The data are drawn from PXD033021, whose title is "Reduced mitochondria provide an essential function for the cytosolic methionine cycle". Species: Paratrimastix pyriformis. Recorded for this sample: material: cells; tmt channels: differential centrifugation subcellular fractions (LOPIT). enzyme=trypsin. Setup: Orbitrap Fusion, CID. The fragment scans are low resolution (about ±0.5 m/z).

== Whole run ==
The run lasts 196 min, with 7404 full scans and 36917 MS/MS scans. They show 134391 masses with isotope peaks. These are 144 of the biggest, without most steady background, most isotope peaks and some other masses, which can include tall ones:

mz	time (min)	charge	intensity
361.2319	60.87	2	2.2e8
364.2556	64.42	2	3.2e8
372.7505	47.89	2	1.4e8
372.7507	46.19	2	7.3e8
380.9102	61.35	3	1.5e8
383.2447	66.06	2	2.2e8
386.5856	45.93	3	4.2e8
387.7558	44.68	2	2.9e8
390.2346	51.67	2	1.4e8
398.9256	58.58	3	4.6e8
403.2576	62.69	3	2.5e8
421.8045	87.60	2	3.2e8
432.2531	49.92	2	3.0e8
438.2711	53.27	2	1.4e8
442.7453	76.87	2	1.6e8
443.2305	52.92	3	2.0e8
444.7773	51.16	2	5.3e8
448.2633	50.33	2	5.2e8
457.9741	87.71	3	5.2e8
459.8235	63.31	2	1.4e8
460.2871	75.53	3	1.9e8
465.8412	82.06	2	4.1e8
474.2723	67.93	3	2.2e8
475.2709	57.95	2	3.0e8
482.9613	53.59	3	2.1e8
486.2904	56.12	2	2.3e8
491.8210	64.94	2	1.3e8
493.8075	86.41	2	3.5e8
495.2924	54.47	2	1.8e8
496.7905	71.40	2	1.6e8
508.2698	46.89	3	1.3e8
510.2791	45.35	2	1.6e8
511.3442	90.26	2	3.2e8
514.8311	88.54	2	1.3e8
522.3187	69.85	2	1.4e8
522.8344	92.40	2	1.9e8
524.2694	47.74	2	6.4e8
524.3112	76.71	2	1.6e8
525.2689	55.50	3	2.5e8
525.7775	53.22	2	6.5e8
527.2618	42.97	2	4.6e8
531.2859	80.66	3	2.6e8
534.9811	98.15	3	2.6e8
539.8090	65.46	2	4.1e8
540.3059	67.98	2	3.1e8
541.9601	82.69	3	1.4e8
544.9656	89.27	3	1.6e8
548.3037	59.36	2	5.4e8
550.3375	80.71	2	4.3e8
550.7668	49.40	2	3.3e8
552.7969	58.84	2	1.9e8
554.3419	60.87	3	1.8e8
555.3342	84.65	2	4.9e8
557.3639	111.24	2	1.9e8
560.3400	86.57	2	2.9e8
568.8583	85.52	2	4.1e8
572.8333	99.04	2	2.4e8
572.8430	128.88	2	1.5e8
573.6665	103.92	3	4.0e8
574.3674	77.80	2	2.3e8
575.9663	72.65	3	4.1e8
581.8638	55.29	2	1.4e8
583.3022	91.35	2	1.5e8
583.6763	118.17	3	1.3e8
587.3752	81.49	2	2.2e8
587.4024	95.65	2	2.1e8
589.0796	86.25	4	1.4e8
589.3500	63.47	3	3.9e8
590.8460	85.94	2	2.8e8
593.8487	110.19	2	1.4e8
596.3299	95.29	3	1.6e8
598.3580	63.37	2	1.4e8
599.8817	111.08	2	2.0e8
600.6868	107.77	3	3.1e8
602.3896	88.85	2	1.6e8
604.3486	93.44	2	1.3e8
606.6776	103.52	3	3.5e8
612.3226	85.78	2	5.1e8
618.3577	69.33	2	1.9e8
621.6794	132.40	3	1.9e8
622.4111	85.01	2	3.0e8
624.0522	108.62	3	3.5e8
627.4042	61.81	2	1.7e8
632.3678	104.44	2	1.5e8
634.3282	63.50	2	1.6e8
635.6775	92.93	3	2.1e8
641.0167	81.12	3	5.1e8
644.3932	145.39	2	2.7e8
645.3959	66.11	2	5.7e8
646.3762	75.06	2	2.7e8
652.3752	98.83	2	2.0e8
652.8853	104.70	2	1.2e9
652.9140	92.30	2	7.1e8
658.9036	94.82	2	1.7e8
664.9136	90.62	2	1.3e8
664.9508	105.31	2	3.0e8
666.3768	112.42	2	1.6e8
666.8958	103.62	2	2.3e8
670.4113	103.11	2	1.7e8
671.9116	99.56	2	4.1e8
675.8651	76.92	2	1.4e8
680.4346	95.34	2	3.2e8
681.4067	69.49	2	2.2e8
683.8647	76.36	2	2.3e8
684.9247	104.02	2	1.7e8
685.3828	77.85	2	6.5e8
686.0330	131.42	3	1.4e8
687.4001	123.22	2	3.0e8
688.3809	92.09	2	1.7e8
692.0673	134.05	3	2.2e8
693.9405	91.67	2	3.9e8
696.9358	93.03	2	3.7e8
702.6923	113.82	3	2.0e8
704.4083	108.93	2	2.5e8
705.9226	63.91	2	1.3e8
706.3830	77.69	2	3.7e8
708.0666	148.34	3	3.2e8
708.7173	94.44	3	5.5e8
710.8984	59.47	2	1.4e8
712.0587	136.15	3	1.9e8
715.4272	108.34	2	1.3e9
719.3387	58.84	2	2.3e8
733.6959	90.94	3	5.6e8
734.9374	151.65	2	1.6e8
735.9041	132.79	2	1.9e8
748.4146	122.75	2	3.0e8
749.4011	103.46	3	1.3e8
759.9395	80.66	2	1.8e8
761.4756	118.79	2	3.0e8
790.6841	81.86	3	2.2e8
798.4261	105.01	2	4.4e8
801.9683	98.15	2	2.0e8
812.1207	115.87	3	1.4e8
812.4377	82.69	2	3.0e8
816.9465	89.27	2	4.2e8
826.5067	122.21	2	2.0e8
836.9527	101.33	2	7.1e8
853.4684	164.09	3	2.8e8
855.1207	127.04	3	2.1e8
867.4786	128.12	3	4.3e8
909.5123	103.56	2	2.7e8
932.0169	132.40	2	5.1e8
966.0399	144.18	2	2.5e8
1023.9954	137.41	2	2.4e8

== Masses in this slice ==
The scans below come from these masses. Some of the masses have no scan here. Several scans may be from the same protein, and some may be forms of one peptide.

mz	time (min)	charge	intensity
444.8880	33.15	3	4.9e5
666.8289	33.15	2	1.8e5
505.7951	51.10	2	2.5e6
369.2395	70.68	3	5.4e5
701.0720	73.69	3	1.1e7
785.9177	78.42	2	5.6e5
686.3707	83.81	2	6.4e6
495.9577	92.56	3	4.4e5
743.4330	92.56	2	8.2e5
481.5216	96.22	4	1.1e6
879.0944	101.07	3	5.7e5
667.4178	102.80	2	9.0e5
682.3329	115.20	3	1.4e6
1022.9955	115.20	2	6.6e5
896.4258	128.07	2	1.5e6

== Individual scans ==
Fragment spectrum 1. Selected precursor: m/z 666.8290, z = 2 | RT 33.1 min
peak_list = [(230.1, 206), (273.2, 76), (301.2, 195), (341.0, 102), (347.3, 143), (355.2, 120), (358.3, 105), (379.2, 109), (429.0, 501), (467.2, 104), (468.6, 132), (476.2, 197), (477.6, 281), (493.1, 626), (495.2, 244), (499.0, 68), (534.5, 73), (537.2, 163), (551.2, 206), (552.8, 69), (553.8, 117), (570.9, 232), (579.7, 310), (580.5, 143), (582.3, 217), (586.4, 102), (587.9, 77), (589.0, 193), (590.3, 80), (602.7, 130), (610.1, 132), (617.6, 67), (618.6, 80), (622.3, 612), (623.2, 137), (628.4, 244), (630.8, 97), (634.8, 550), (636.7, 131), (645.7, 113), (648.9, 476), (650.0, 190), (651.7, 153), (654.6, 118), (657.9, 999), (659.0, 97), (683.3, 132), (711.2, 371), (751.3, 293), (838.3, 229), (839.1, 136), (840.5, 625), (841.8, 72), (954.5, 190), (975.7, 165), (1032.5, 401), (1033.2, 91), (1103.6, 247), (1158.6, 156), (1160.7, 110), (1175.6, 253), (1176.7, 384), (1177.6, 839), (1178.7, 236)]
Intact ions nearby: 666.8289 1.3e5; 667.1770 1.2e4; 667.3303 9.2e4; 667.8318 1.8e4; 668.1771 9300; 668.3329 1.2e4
Explained peaks: 379.2 = y3 | 493.1 = y4 | 622.3 = y5 | 751.3 = y6 | 838.3 = y7 | 1032.5 = y9 | 301.2 = b1 | 358.3 = b2 | 495.2 = b3 | 582.3 = b4 | 711.2 = b5 | 840.5 = b6 | 954.5 = b7 | 1158.6 = b9 | 579.7 = b9(2+) | 476.2 = y4-NH3 | 273.2 = a1 | 467.2 = a3 | 657.9 = precursor-H2O(2+) | 623.2 = y5+i | 839.1 = y7+i
Peptide matches:
1. [+229.1629]-AGHSEENFGR, 99%

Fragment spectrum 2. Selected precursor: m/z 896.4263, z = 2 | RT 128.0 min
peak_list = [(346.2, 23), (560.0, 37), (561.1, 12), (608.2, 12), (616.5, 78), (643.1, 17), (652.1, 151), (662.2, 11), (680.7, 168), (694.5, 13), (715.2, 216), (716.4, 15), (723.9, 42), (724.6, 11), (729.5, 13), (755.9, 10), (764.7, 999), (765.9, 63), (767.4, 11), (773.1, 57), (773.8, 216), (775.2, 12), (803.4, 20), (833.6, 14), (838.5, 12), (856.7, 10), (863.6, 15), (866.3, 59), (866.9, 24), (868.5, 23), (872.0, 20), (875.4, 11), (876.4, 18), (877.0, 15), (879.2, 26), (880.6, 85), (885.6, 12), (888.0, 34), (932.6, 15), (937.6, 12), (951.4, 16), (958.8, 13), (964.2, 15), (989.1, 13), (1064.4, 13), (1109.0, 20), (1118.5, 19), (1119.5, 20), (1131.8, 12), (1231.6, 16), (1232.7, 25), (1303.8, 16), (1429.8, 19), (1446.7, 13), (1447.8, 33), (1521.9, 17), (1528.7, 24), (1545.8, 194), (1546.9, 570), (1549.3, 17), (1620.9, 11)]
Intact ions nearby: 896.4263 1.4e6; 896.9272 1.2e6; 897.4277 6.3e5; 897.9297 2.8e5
Explained peaks: 346.2 = y3 | 1545.8 = b13 | 1528.7 = b13-NH3
Peptide matches:
1. [+229.1629]-NEC[+57.0215]GIEGEIAGSVPM, 90%

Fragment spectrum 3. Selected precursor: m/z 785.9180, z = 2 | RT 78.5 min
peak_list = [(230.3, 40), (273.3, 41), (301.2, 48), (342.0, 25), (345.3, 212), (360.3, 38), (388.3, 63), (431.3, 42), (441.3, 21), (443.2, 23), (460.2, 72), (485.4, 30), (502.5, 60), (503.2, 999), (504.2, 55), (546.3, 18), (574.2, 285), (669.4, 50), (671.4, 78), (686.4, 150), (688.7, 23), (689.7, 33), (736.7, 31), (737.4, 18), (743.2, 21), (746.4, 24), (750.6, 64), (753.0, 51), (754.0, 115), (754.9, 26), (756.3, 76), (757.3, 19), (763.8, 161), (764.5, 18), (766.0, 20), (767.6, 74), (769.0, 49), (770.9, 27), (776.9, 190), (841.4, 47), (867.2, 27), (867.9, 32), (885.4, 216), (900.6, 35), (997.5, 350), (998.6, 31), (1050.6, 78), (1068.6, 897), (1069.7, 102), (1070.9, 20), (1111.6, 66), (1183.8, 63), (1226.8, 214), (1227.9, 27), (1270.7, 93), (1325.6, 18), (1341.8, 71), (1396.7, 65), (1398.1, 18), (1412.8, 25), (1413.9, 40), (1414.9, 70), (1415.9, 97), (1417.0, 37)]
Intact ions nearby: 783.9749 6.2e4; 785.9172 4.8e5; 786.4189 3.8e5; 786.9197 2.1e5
Explained peaks: 345.3 = y3 | 460.2 = y4 | 686.4 = y6 | 900.6 = y8 | 997.5 = y9 | 1068.6 = y10 | 1183.8 = y11 | 1270.7 = y12 | 301.2 = b1 | 388.3 = b2 | 503.2 = b3 | 574.2 = b4 | 671.4 = b5 | 885.4 = b7 | 1111.6 = b9 | 1226.8 = b10 | 1325.6 = b11 | 1396.7 = b12 | 443.2 = y4-NH3 | 669.4 = y6-NH3 | 1050.6 = y10-H2O | 485.4 = b3-H2O | 273.3 = a1 | 360.3 = a2 | 776.9 = precursor-H2O(2+) | 504.2 = b3+i | 998.6 = y9+i | 1069.7 = y10+i | 1227.9 = b10+i
Peptide matches:
1. [+229.1629]-ASDAPITPEDVAR, 99%

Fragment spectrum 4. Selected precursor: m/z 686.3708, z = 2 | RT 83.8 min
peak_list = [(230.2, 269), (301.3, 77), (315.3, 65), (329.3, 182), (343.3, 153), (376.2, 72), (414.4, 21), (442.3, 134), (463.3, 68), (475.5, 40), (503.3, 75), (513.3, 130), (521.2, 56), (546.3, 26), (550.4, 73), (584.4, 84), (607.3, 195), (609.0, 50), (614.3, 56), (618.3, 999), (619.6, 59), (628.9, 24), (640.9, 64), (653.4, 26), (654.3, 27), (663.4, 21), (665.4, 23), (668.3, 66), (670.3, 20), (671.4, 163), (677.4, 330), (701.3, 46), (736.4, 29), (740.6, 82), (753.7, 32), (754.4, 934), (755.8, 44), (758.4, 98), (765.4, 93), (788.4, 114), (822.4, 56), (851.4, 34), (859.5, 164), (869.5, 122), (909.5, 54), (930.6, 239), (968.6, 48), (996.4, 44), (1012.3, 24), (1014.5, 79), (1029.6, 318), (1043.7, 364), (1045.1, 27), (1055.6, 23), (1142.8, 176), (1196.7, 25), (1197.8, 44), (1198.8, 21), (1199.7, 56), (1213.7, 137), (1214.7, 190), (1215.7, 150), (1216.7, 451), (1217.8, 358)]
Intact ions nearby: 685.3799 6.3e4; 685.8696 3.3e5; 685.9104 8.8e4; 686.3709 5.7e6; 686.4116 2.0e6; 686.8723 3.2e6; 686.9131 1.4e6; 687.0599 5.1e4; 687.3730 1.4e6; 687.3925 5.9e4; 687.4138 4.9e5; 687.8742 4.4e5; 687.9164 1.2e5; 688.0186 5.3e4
Explained peaks: 376.2 = y1 | 463.3 = y2 | 550.4 = y3 | 607.3 = y4 | 754.4 = y5 | 869.5 = y6 | 1029.6 = y7 | 343.3 = b1 | 503.3 = b2 | 618.3 = b3 | 765.4 = b4 | 822.4 = b5 | 909.5 = b6 | 996.4 = b7 | 736.4 = y5-H2O | 851.4 = y6-H2O | 315.3 = a1 | 968.6 = a7 | 677.4 = precursor-H2O(2+)
Peptide matches:
1. [+229.1629]-LC[+57.0215]DFGSSK[+229.1629], 99%

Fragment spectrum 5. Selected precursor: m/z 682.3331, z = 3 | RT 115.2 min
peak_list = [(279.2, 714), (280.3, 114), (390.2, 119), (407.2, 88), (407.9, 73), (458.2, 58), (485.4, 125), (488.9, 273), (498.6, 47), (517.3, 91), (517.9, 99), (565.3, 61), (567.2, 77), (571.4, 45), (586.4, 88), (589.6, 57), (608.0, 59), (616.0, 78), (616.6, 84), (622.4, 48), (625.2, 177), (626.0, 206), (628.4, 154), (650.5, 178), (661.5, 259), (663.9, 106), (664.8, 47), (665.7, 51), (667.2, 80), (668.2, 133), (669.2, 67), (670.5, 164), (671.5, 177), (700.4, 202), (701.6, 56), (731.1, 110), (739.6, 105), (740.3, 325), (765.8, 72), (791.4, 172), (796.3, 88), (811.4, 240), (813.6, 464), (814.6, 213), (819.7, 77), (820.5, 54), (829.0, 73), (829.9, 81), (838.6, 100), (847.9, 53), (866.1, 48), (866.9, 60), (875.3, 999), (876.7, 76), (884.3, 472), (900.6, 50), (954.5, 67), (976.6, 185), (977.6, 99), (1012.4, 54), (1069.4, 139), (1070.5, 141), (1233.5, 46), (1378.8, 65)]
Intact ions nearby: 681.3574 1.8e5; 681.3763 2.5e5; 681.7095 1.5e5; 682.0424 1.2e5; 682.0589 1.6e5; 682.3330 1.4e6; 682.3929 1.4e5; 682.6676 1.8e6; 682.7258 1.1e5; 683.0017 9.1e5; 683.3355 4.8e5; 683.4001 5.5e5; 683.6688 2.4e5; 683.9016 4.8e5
Explained peaks: 279.2 = y2 | 407.2 = y3 | 567.2 = y4 | 668.2 = y5 | 796.3 = y6 | 1012.4 = y8 | 1069.4 = y9 | 485.4 = b3 | 586.4 = b4 | 700.4 = b6 | 813.6 = b7 | 976.6 = b8 | 488.9 = b8(2+) | 517.3 = b9(2+) | 625.2 = b11(2+) | 740.3 = b13(2+) | 884.3 = b15(2+) | 390.2 = y3-NH3 | 731.1 = b13-H2O(2+) | 875.3 = b15-H2O(2+) | 669.2 = y5+i | 701.6 = b6+i | 814.6 = b7+i | 977.6 = b8+i
Peptide matches:
1. [+229.1629]-GVVTGGLYGDTQTC[+57.0215]QPY, 99%

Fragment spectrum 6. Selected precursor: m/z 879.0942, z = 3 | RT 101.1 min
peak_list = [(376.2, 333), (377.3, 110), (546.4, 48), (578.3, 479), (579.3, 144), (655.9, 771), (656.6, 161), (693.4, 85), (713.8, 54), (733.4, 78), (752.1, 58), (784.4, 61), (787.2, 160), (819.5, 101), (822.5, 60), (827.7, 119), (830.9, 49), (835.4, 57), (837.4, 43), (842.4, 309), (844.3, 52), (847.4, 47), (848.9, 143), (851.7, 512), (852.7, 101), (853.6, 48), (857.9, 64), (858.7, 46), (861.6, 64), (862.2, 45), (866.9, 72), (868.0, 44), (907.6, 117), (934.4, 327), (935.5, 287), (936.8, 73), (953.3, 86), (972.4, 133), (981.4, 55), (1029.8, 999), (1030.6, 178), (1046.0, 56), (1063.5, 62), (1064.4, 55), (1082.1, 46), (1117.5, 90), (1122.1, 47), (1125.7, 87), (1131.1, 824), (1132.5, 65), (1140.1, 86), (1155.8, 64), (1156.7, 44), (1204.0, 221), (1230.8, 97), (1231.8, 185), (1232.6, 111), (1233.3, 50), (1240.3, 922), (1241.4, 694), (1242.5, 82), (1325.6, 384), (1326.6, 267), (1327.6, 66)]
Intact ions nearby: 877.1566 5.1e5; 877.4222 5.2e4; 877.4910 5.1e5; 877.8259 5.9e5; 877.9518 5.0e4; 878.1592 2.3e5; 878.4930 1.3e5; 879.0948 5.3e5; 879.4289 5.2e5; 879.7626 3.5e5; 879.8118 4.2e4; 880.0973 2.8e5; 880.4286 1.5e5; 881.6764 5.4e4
Explained peaks: 376.2 = y1 | 578.3 = y3 | 693.4 = y4 | 822.5 = y5 | 953.3 = y6 | 655.9 = y7(2+) | 787.2 = y9(2+) | 851.7 = y10(2+) | 1125.7 = y14(2+) | 546.4 = b3 | 819.5 = b5 | 934.4 = b6 | 1063.5 = b7 | 1325.6 = b9 | 842.4 = b10(2+) | 907.6 = b11(2+) | 972.4 = b12(2+) | 1029.8 = b13(2+) | 377.3 = y1+i | 579.3 = y3+i | 1326.6 = b9+i
Peptide matches:
1. [+229.1629]-GVC[+57.0215]C[+57.0215]IDEFDK[+229.1629]MEDSDK[+229.1629], 99%

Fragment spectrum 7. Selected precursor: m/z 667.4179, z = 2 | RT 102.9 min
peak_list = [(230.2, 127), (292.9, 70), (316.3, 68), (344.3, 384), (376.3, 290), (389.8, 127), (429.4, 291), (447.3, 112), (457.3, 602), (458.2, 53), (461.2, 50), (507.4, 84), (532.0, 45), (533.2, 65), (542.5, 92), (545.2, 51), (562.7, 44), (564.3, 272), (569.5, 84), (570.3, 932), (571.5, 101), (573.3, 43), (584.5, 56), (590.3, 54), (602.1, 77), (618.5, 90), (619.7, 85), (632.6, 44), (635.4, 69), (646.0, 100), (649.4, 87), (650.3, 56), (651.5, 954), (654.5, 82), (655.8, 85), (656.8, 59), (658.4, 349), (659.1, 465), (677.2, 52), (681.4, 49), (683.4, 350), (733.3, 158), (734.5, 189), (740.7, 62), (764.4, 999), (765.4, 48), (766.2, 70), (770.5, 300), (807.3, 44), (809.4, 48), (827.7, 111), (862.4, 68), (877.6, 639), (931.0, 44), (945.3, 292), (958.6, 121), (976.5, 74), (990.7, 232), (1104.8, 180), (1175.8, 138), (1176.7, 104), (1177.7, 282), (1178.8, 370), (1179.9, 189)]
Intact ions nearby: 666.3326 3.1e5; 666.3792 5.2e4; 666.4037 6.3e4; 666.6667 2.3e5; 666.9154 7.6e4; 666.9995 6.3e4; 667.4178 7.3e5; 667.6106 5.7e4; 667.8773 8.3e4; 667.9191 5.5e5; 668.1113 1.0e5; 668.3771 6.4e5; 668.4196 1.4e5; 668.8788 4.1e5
Explained peaks: 376.3 = y1 | 507.4 = y2 | 564.3 = y3 | 651.5 = y4 | 764.4 = y5 | 877.6 = y6 | 990.7 = y7 | 344.3 = b1 | 457.3 = b2 | 570.3 = b3 | 683.4 = b4 | 770.5 = b5 | 827.7 = b6 | 958.6 = b7 | 809.4 = b6-H2O | 316.3 = a1 | 429.4 = a2 | 542.5 = a3 | 658.4 = precursor-H2O(2+) | 458.2 = b2+i | 571.5 = b3+i | 765.4 = y5+i
Peptide matches:
1. [+229.1629]-NLILSGMK[+229.1629], 99%

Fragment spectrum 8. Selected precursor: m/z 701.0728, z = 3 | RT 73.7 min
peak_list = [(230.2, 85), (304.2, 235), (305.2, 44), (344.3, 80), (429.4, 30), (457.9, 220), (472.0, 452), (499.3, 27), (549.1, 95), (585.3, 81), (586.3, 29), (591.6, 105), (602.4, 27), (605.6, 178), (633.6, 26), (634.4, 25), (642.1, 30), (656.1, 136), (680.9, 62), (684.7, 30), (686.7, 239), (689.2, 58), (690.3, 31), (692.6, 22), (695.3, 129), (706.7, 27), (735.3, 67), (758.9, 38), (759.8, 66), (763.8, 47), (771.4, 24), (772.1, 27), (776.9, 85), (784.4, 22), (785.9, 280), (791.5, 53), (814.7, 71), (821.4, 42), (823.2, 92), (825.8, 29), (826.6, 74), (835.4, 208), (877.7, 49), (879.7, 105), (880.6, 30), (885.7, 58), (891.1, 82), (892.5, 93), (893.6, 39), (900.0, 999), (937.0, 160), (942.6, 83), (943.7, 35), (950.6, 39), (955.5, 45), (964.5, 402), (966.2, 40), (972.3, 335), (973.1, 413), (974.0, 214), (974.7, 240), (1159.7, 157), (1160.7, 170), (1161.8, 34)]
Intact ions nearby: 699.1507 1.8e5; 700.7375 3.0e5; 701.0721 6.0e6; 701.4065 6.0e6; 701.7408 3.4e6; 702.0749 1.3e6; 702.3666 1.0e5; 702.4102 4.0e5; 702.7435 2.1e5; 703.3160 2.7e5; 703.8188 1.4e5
Explained peaks: 304.2 = y2 | 633.6 = y5 | 791.5 = y7 | 892.5 = y8 | 1159.7 = y11 | 823.2 = y13(2+) | 879.7 = y14(2+) | 344.3 = b1 | 585.3 = b3 | 942.6 = b4 | 472.0 = b4(2+) | 605.6 = b7(2+) | 656.1 = b8(2+) | 706.7 = b9(2+) | 785.9 = b11(2+) | 835.4 = b12(2+) | 900.0 = b13(2+) | 964.5 = b14(2+) | 429.4 = a2 | 549.1 = b6(2+) or y13(3+) | 776.9 = b11-H2O(2+) or b11-NH3(2+) | 695.3 = precursor-H2O(3+) | 586.3 = b3+i | 893.6 = y8+i | 943.7 = b4+i
Peptide matches:
1. [+229.1629]-NIQK[+229.1629]PGLTTGTVEER, 99%

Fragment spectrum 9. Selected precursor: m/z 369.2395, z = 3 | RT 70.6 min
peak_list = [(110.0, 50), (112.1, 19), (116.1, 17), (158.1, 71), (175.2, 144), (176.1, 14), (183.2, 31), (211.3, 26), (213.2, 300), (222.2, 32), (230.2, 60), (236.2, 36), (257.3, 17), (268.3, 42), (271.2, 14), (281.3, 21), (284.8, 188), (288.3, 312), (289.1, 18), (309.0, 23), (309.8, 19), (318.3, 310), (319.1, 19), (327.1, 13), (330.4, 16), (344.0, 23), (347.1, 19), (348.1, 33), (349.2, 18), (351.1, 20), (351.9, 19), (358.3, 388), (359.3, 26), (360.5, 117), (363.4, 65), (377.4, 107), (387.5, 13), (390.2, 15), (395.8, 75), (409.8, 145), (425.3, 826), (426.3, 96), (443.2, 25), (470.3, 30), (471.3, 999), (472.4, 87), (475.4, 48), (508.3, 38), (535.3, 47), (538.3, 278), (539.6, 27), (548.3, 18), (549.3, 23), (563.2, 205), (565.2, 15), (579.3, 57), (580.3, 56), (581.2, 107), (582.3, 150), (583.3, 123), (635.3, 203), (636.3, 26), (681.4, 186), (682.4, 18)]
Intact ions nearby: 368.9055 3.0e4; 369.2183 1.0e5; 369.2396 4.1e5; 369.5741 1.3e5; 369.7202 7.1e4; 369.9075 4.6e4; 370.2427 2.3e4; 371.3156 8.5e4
Explained peaks: 175.2 = y1 | 288.3 = y2 | 425.3 = y3 | 213.2 = y3(2+) | 538.3 = y4 | 635.3 = y5 | 318.3 = y5(2+) | 358.3 = b1 | 471.3 = b2 | 284.8 = b3(2+) | 681.4 = b4 | 409.8 = b5(2+) | 158.1 = y1-NH3 | 443.2 = a2 | 110.0 = H immonium | 359.3 = b1+i | 426.3 = y3+i | 472.4 = b2+i | 636.3 = y5+i | 682.4 = b4+i
Peptide matches:
1. [+229.1629]-QLPLHLR, 99%

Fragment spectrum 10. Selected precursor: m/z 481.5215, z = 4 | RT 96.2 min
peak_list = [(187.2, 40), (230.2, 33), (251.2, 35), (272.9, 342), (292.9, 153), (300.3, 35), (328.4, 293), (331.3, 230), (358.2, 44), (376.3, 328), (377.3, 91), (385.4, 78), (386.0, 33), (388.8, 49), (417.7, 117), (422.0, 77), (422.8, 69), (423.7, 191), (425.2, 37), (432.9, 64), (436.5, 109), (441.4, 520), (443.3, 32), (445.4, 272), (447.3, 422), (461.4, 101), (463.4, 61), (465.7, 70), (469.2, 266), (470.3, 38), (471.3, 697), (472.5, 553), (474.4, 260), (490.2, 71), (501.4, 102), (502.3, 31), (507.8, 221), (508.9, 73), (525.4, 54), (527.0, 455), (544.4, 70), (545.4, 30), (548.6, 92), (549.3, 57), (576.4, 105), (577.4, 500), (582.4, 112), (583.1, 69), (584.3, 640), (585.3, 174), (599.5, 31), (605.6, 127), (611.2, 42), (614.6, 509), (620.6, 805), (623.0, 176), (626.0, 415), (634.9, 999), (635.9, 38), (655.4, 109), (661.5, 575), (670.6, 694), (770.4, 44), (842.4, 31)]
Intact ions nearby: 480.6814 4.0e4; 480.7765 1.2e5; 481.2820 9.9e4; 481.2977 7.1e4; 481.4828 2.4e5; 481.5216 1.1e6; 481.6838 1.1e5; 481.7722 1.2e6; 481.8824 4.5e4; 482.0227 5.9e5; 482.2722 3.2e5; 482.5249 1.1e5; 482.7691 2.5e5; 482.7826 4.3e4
Explained peaks: 425.2 = y3 | 661.5 = y5 | 331.3 = y5(2+) | 445.4 = y7(2+) | 527.0 = y8(2+) | 577.4 = y9(2+) | 634.9 = y10(2+) | 423.7 = y10(3+) | 670.6 = y11(2+) | 447.3 = y11(3+) | 358.2 = b2 | 471.3 = b3 | 584.3 = b4 | 292.9 = b4(2+) | 655.4 = b5 | 328.4 = b5(2+) | 770.4 = b6 | 544.4 = y4-H2O | 623.0 = b10-H2O(2+) | 443.3 = a3 | 436.5 = b7(2+) or y7-H2O(2+) | 585.3 = b4+i
Peptide matches:
1. [+229.1629]-AGLLADTYLDVHHIR, 99%

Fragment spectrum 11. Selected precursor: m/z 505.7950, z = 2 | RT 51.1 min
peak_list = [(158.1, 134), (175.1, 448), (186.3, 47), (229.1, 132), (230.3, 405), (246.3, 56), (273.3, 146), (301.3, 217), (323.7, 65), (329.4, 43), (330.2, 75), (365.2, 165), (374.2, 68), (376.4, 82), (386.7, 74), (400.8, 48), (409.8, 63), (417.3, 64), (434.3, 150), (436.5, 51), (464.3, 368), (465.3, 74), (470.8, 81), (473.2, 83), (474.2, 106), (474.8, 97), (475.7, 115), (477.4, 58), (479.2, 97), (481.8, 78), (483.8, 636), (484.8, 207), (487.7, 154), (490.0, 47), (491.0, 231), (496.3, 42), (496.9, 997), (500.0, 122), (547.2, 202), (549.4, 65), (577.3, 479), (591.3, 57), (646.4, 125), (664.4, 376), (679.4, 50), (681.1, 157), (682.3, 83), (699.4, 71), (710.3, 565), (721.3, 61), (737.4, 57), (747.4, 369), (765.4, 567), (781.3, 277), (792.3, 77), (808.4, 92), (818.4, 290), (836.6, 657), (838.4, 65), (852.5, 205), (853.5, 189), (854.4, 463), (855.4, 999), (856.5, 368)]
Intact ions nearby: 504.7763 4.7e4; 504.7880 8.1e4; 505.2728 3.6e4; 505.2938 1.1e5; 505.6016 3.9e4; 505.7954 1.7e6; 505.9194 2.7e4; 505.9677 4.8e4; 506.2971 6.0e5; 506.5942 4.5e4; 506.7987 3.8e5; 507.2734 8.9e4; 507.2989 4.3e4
Explained peaks: 175.1 = y1 | 246.3 = y2 | 434.3 = y4 | 547.2 = y5 | 710.3 = y6 | 301.3 = b1 | 464.3 = b2 | 577.3 = b3 | 664.4 = b4 | 765.4 = b5 | 836.6 = b6 | 158.1 = y1-NH3 | 229.1 = y2-NH3 | 330.2 = y3-NH3 | 646.4 = b4-H2O | 747.4 = b5-H2O | 818.4 = b6-H2O | 273.3 = a1 | 549.4 = a3 | 737.4 = a5 | 808.4 = a6 | 496.9 = precursor-H2O(2+) | 465.3 = b2+i
Peptide matches:
1. [+229.1629]-AYISTAR, 99%

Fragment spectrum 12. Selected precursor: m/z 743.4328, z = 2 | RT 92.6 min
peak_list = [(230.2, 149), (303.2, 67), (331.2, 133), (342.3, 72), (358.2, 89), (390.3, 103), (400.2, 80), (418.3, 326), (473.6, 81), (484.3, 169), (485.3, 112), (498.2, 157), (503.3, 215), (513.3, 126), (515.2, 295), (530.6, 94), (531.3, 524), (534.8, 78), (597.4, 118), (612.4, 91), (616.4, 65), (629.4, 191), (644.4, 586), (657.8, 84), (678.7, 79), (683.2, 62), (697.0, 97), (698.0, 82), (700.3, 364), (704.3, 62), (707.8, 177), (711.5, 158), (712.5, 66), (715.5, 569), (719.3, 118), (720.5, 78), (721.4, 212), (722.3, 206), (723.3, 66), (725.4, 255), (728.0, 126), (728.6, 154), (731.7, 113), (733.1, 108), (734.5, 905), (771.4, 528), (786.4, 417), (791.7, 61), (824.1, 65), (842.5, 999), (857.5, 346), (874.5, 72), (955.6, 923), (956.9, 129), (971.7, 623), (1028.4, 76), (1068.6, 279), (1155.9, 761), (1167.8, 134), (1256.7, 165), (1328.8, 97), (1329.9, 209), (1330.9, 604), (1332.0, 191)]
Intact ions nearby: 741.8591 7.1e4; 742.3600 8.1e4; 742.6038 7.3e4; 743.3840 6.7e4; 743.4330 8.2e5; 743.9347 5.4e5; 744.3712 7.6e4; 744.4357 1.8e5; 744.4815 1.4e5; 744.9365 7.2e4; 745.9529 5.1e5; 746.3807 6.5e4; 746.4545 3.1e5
Explained peaks: 515.2 = y5 | 629.4 = y6 | 700.3 = y7 | 771.4 = y8 | 842.5 = y9 | 955.6 = y10 | 534.8 = y11(2+) | 1155.9 = y12 | 331.2 = b1 | 531.3 = b3 | 644.4 = b4 | 715.5 = b5 | 786.4 = b6 | 857.5 = b7 | 971.7 = b8 | 1167.8 = b10 | 498.2 = y5-NH3 | 612.4 = y6-NH3 | 683.2 = y7-NH3 | 513.3 = b3-H2O | 303.2 = a1 | 390.3 = a2 | 503.3 = a3 | 616.4 = a4 | 400.2 = b2-H2O or y4-H2O | 418.3 = y4 or b2 | 1068.6 = y11 or b9 | 734.5 = precursor-H2O(2+)
Peptide matches:
1. [+229.1629]-TSILAAANPVSGR, 99%

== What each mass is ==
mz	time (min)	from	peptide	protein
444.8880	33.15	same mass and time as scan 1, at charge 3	[+229.1629]-AGHSEENFGR	DNA helicase (A0ABQ8UJ77)
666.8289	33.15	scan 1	[+229.1629]-AGHSEENFGR	DNA helicase (A0ABQ8UJ77)
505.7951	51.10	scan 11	[+229.1629]-AYISTAR	DNA helicase (A0ABQ8UJ77)
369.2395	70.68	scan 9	[+229.1629]-QLPLHLR	DNA helicase (A0ABQ8UJ77)
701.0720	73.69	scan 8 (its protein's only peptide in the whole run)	[+229.1629]-NIQK[+229.1629]PGLTTGTVEER	G-protein coupled receptors family 2 profile 2 domain-containing protein (A0ABQ8UNV7) (rests on one peptide)
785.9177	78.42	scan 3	[+229.1629]-ASDAPITPEDVAR	Ubiquitin-activating enzyme E1 1 (A0ABQ8UUX3)
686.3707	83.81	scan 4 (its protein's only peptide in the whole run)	[+229.1629]-LC[+57.0215]DFGSSK[+229.1629]	Glycogen synthase kinase-3 beta (A0ABQ8UA18) (rests on one peptide)
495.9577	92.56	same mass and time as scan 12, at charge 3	[+229.1629]-TSILAAANPVSGR	DNA helicase (A0ABQ8UJ77)
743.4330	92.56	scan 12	[+229.1629]-TSILAAANPVSGR	DNA helicase (A0ABQ8UJ77)
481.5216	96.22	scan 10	[+229.1629]-AGLLADTYLDVHHIR	DNA helicase (A0ABQ8UJ77)
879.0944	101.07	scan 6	[+229.1629]-GVC[+57.0215]C[+57.0215]IDEFDK[+229.1629]MEDSDK[+229.1629]	DNA helicase (A0ABQ8UJ77)
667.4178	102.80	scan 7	[+229.1629]-NLILSGMK[+229.1629]	Ubiquitin-activating enzyme E1 1 (A0ABQ8UUX3)
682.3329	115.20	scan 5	[+229.1629]-GVVTGGLYGDTQTC[+57.0215]QPY	Cathepsin B (A0ABQ8UM78)
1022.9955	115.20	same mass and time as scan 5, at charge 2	[+229.1629]-GVVTGGLYGDTQTC[+57.0215]QPY	Cathepsin B (A0ABQ8UM78)
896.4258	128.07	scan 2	[+229.1629]-NEC[+57.0215]GIEGEIAGSVPM	Cathepsin B (A0ABQ8UM78)

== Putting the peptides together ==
- Scans 1, 6, 9, 10, 11 and 12: 6 peptides of DNA helicase (PAPYR_6963, A0ABQ8UJ77). These scans cover residues 191-197, 230-244, 382-397, 424-436, 529-535 and 636-645 of its 668 residues.
- Scans 2 and 5: 2 peptides of Cathepsin B (PAPYR_4682, A0ABQ8UM78). These scans cover residues 174-190 and 324-338 of its 338 residues.
- Scans 3 and 7: 2 peptides of Ubiquitin-activating enzyme E1 1 (PAPYR_3168, A0ABQ8UUX3). These scans cover residues 51-58 and 107-119 of its 1113 residues.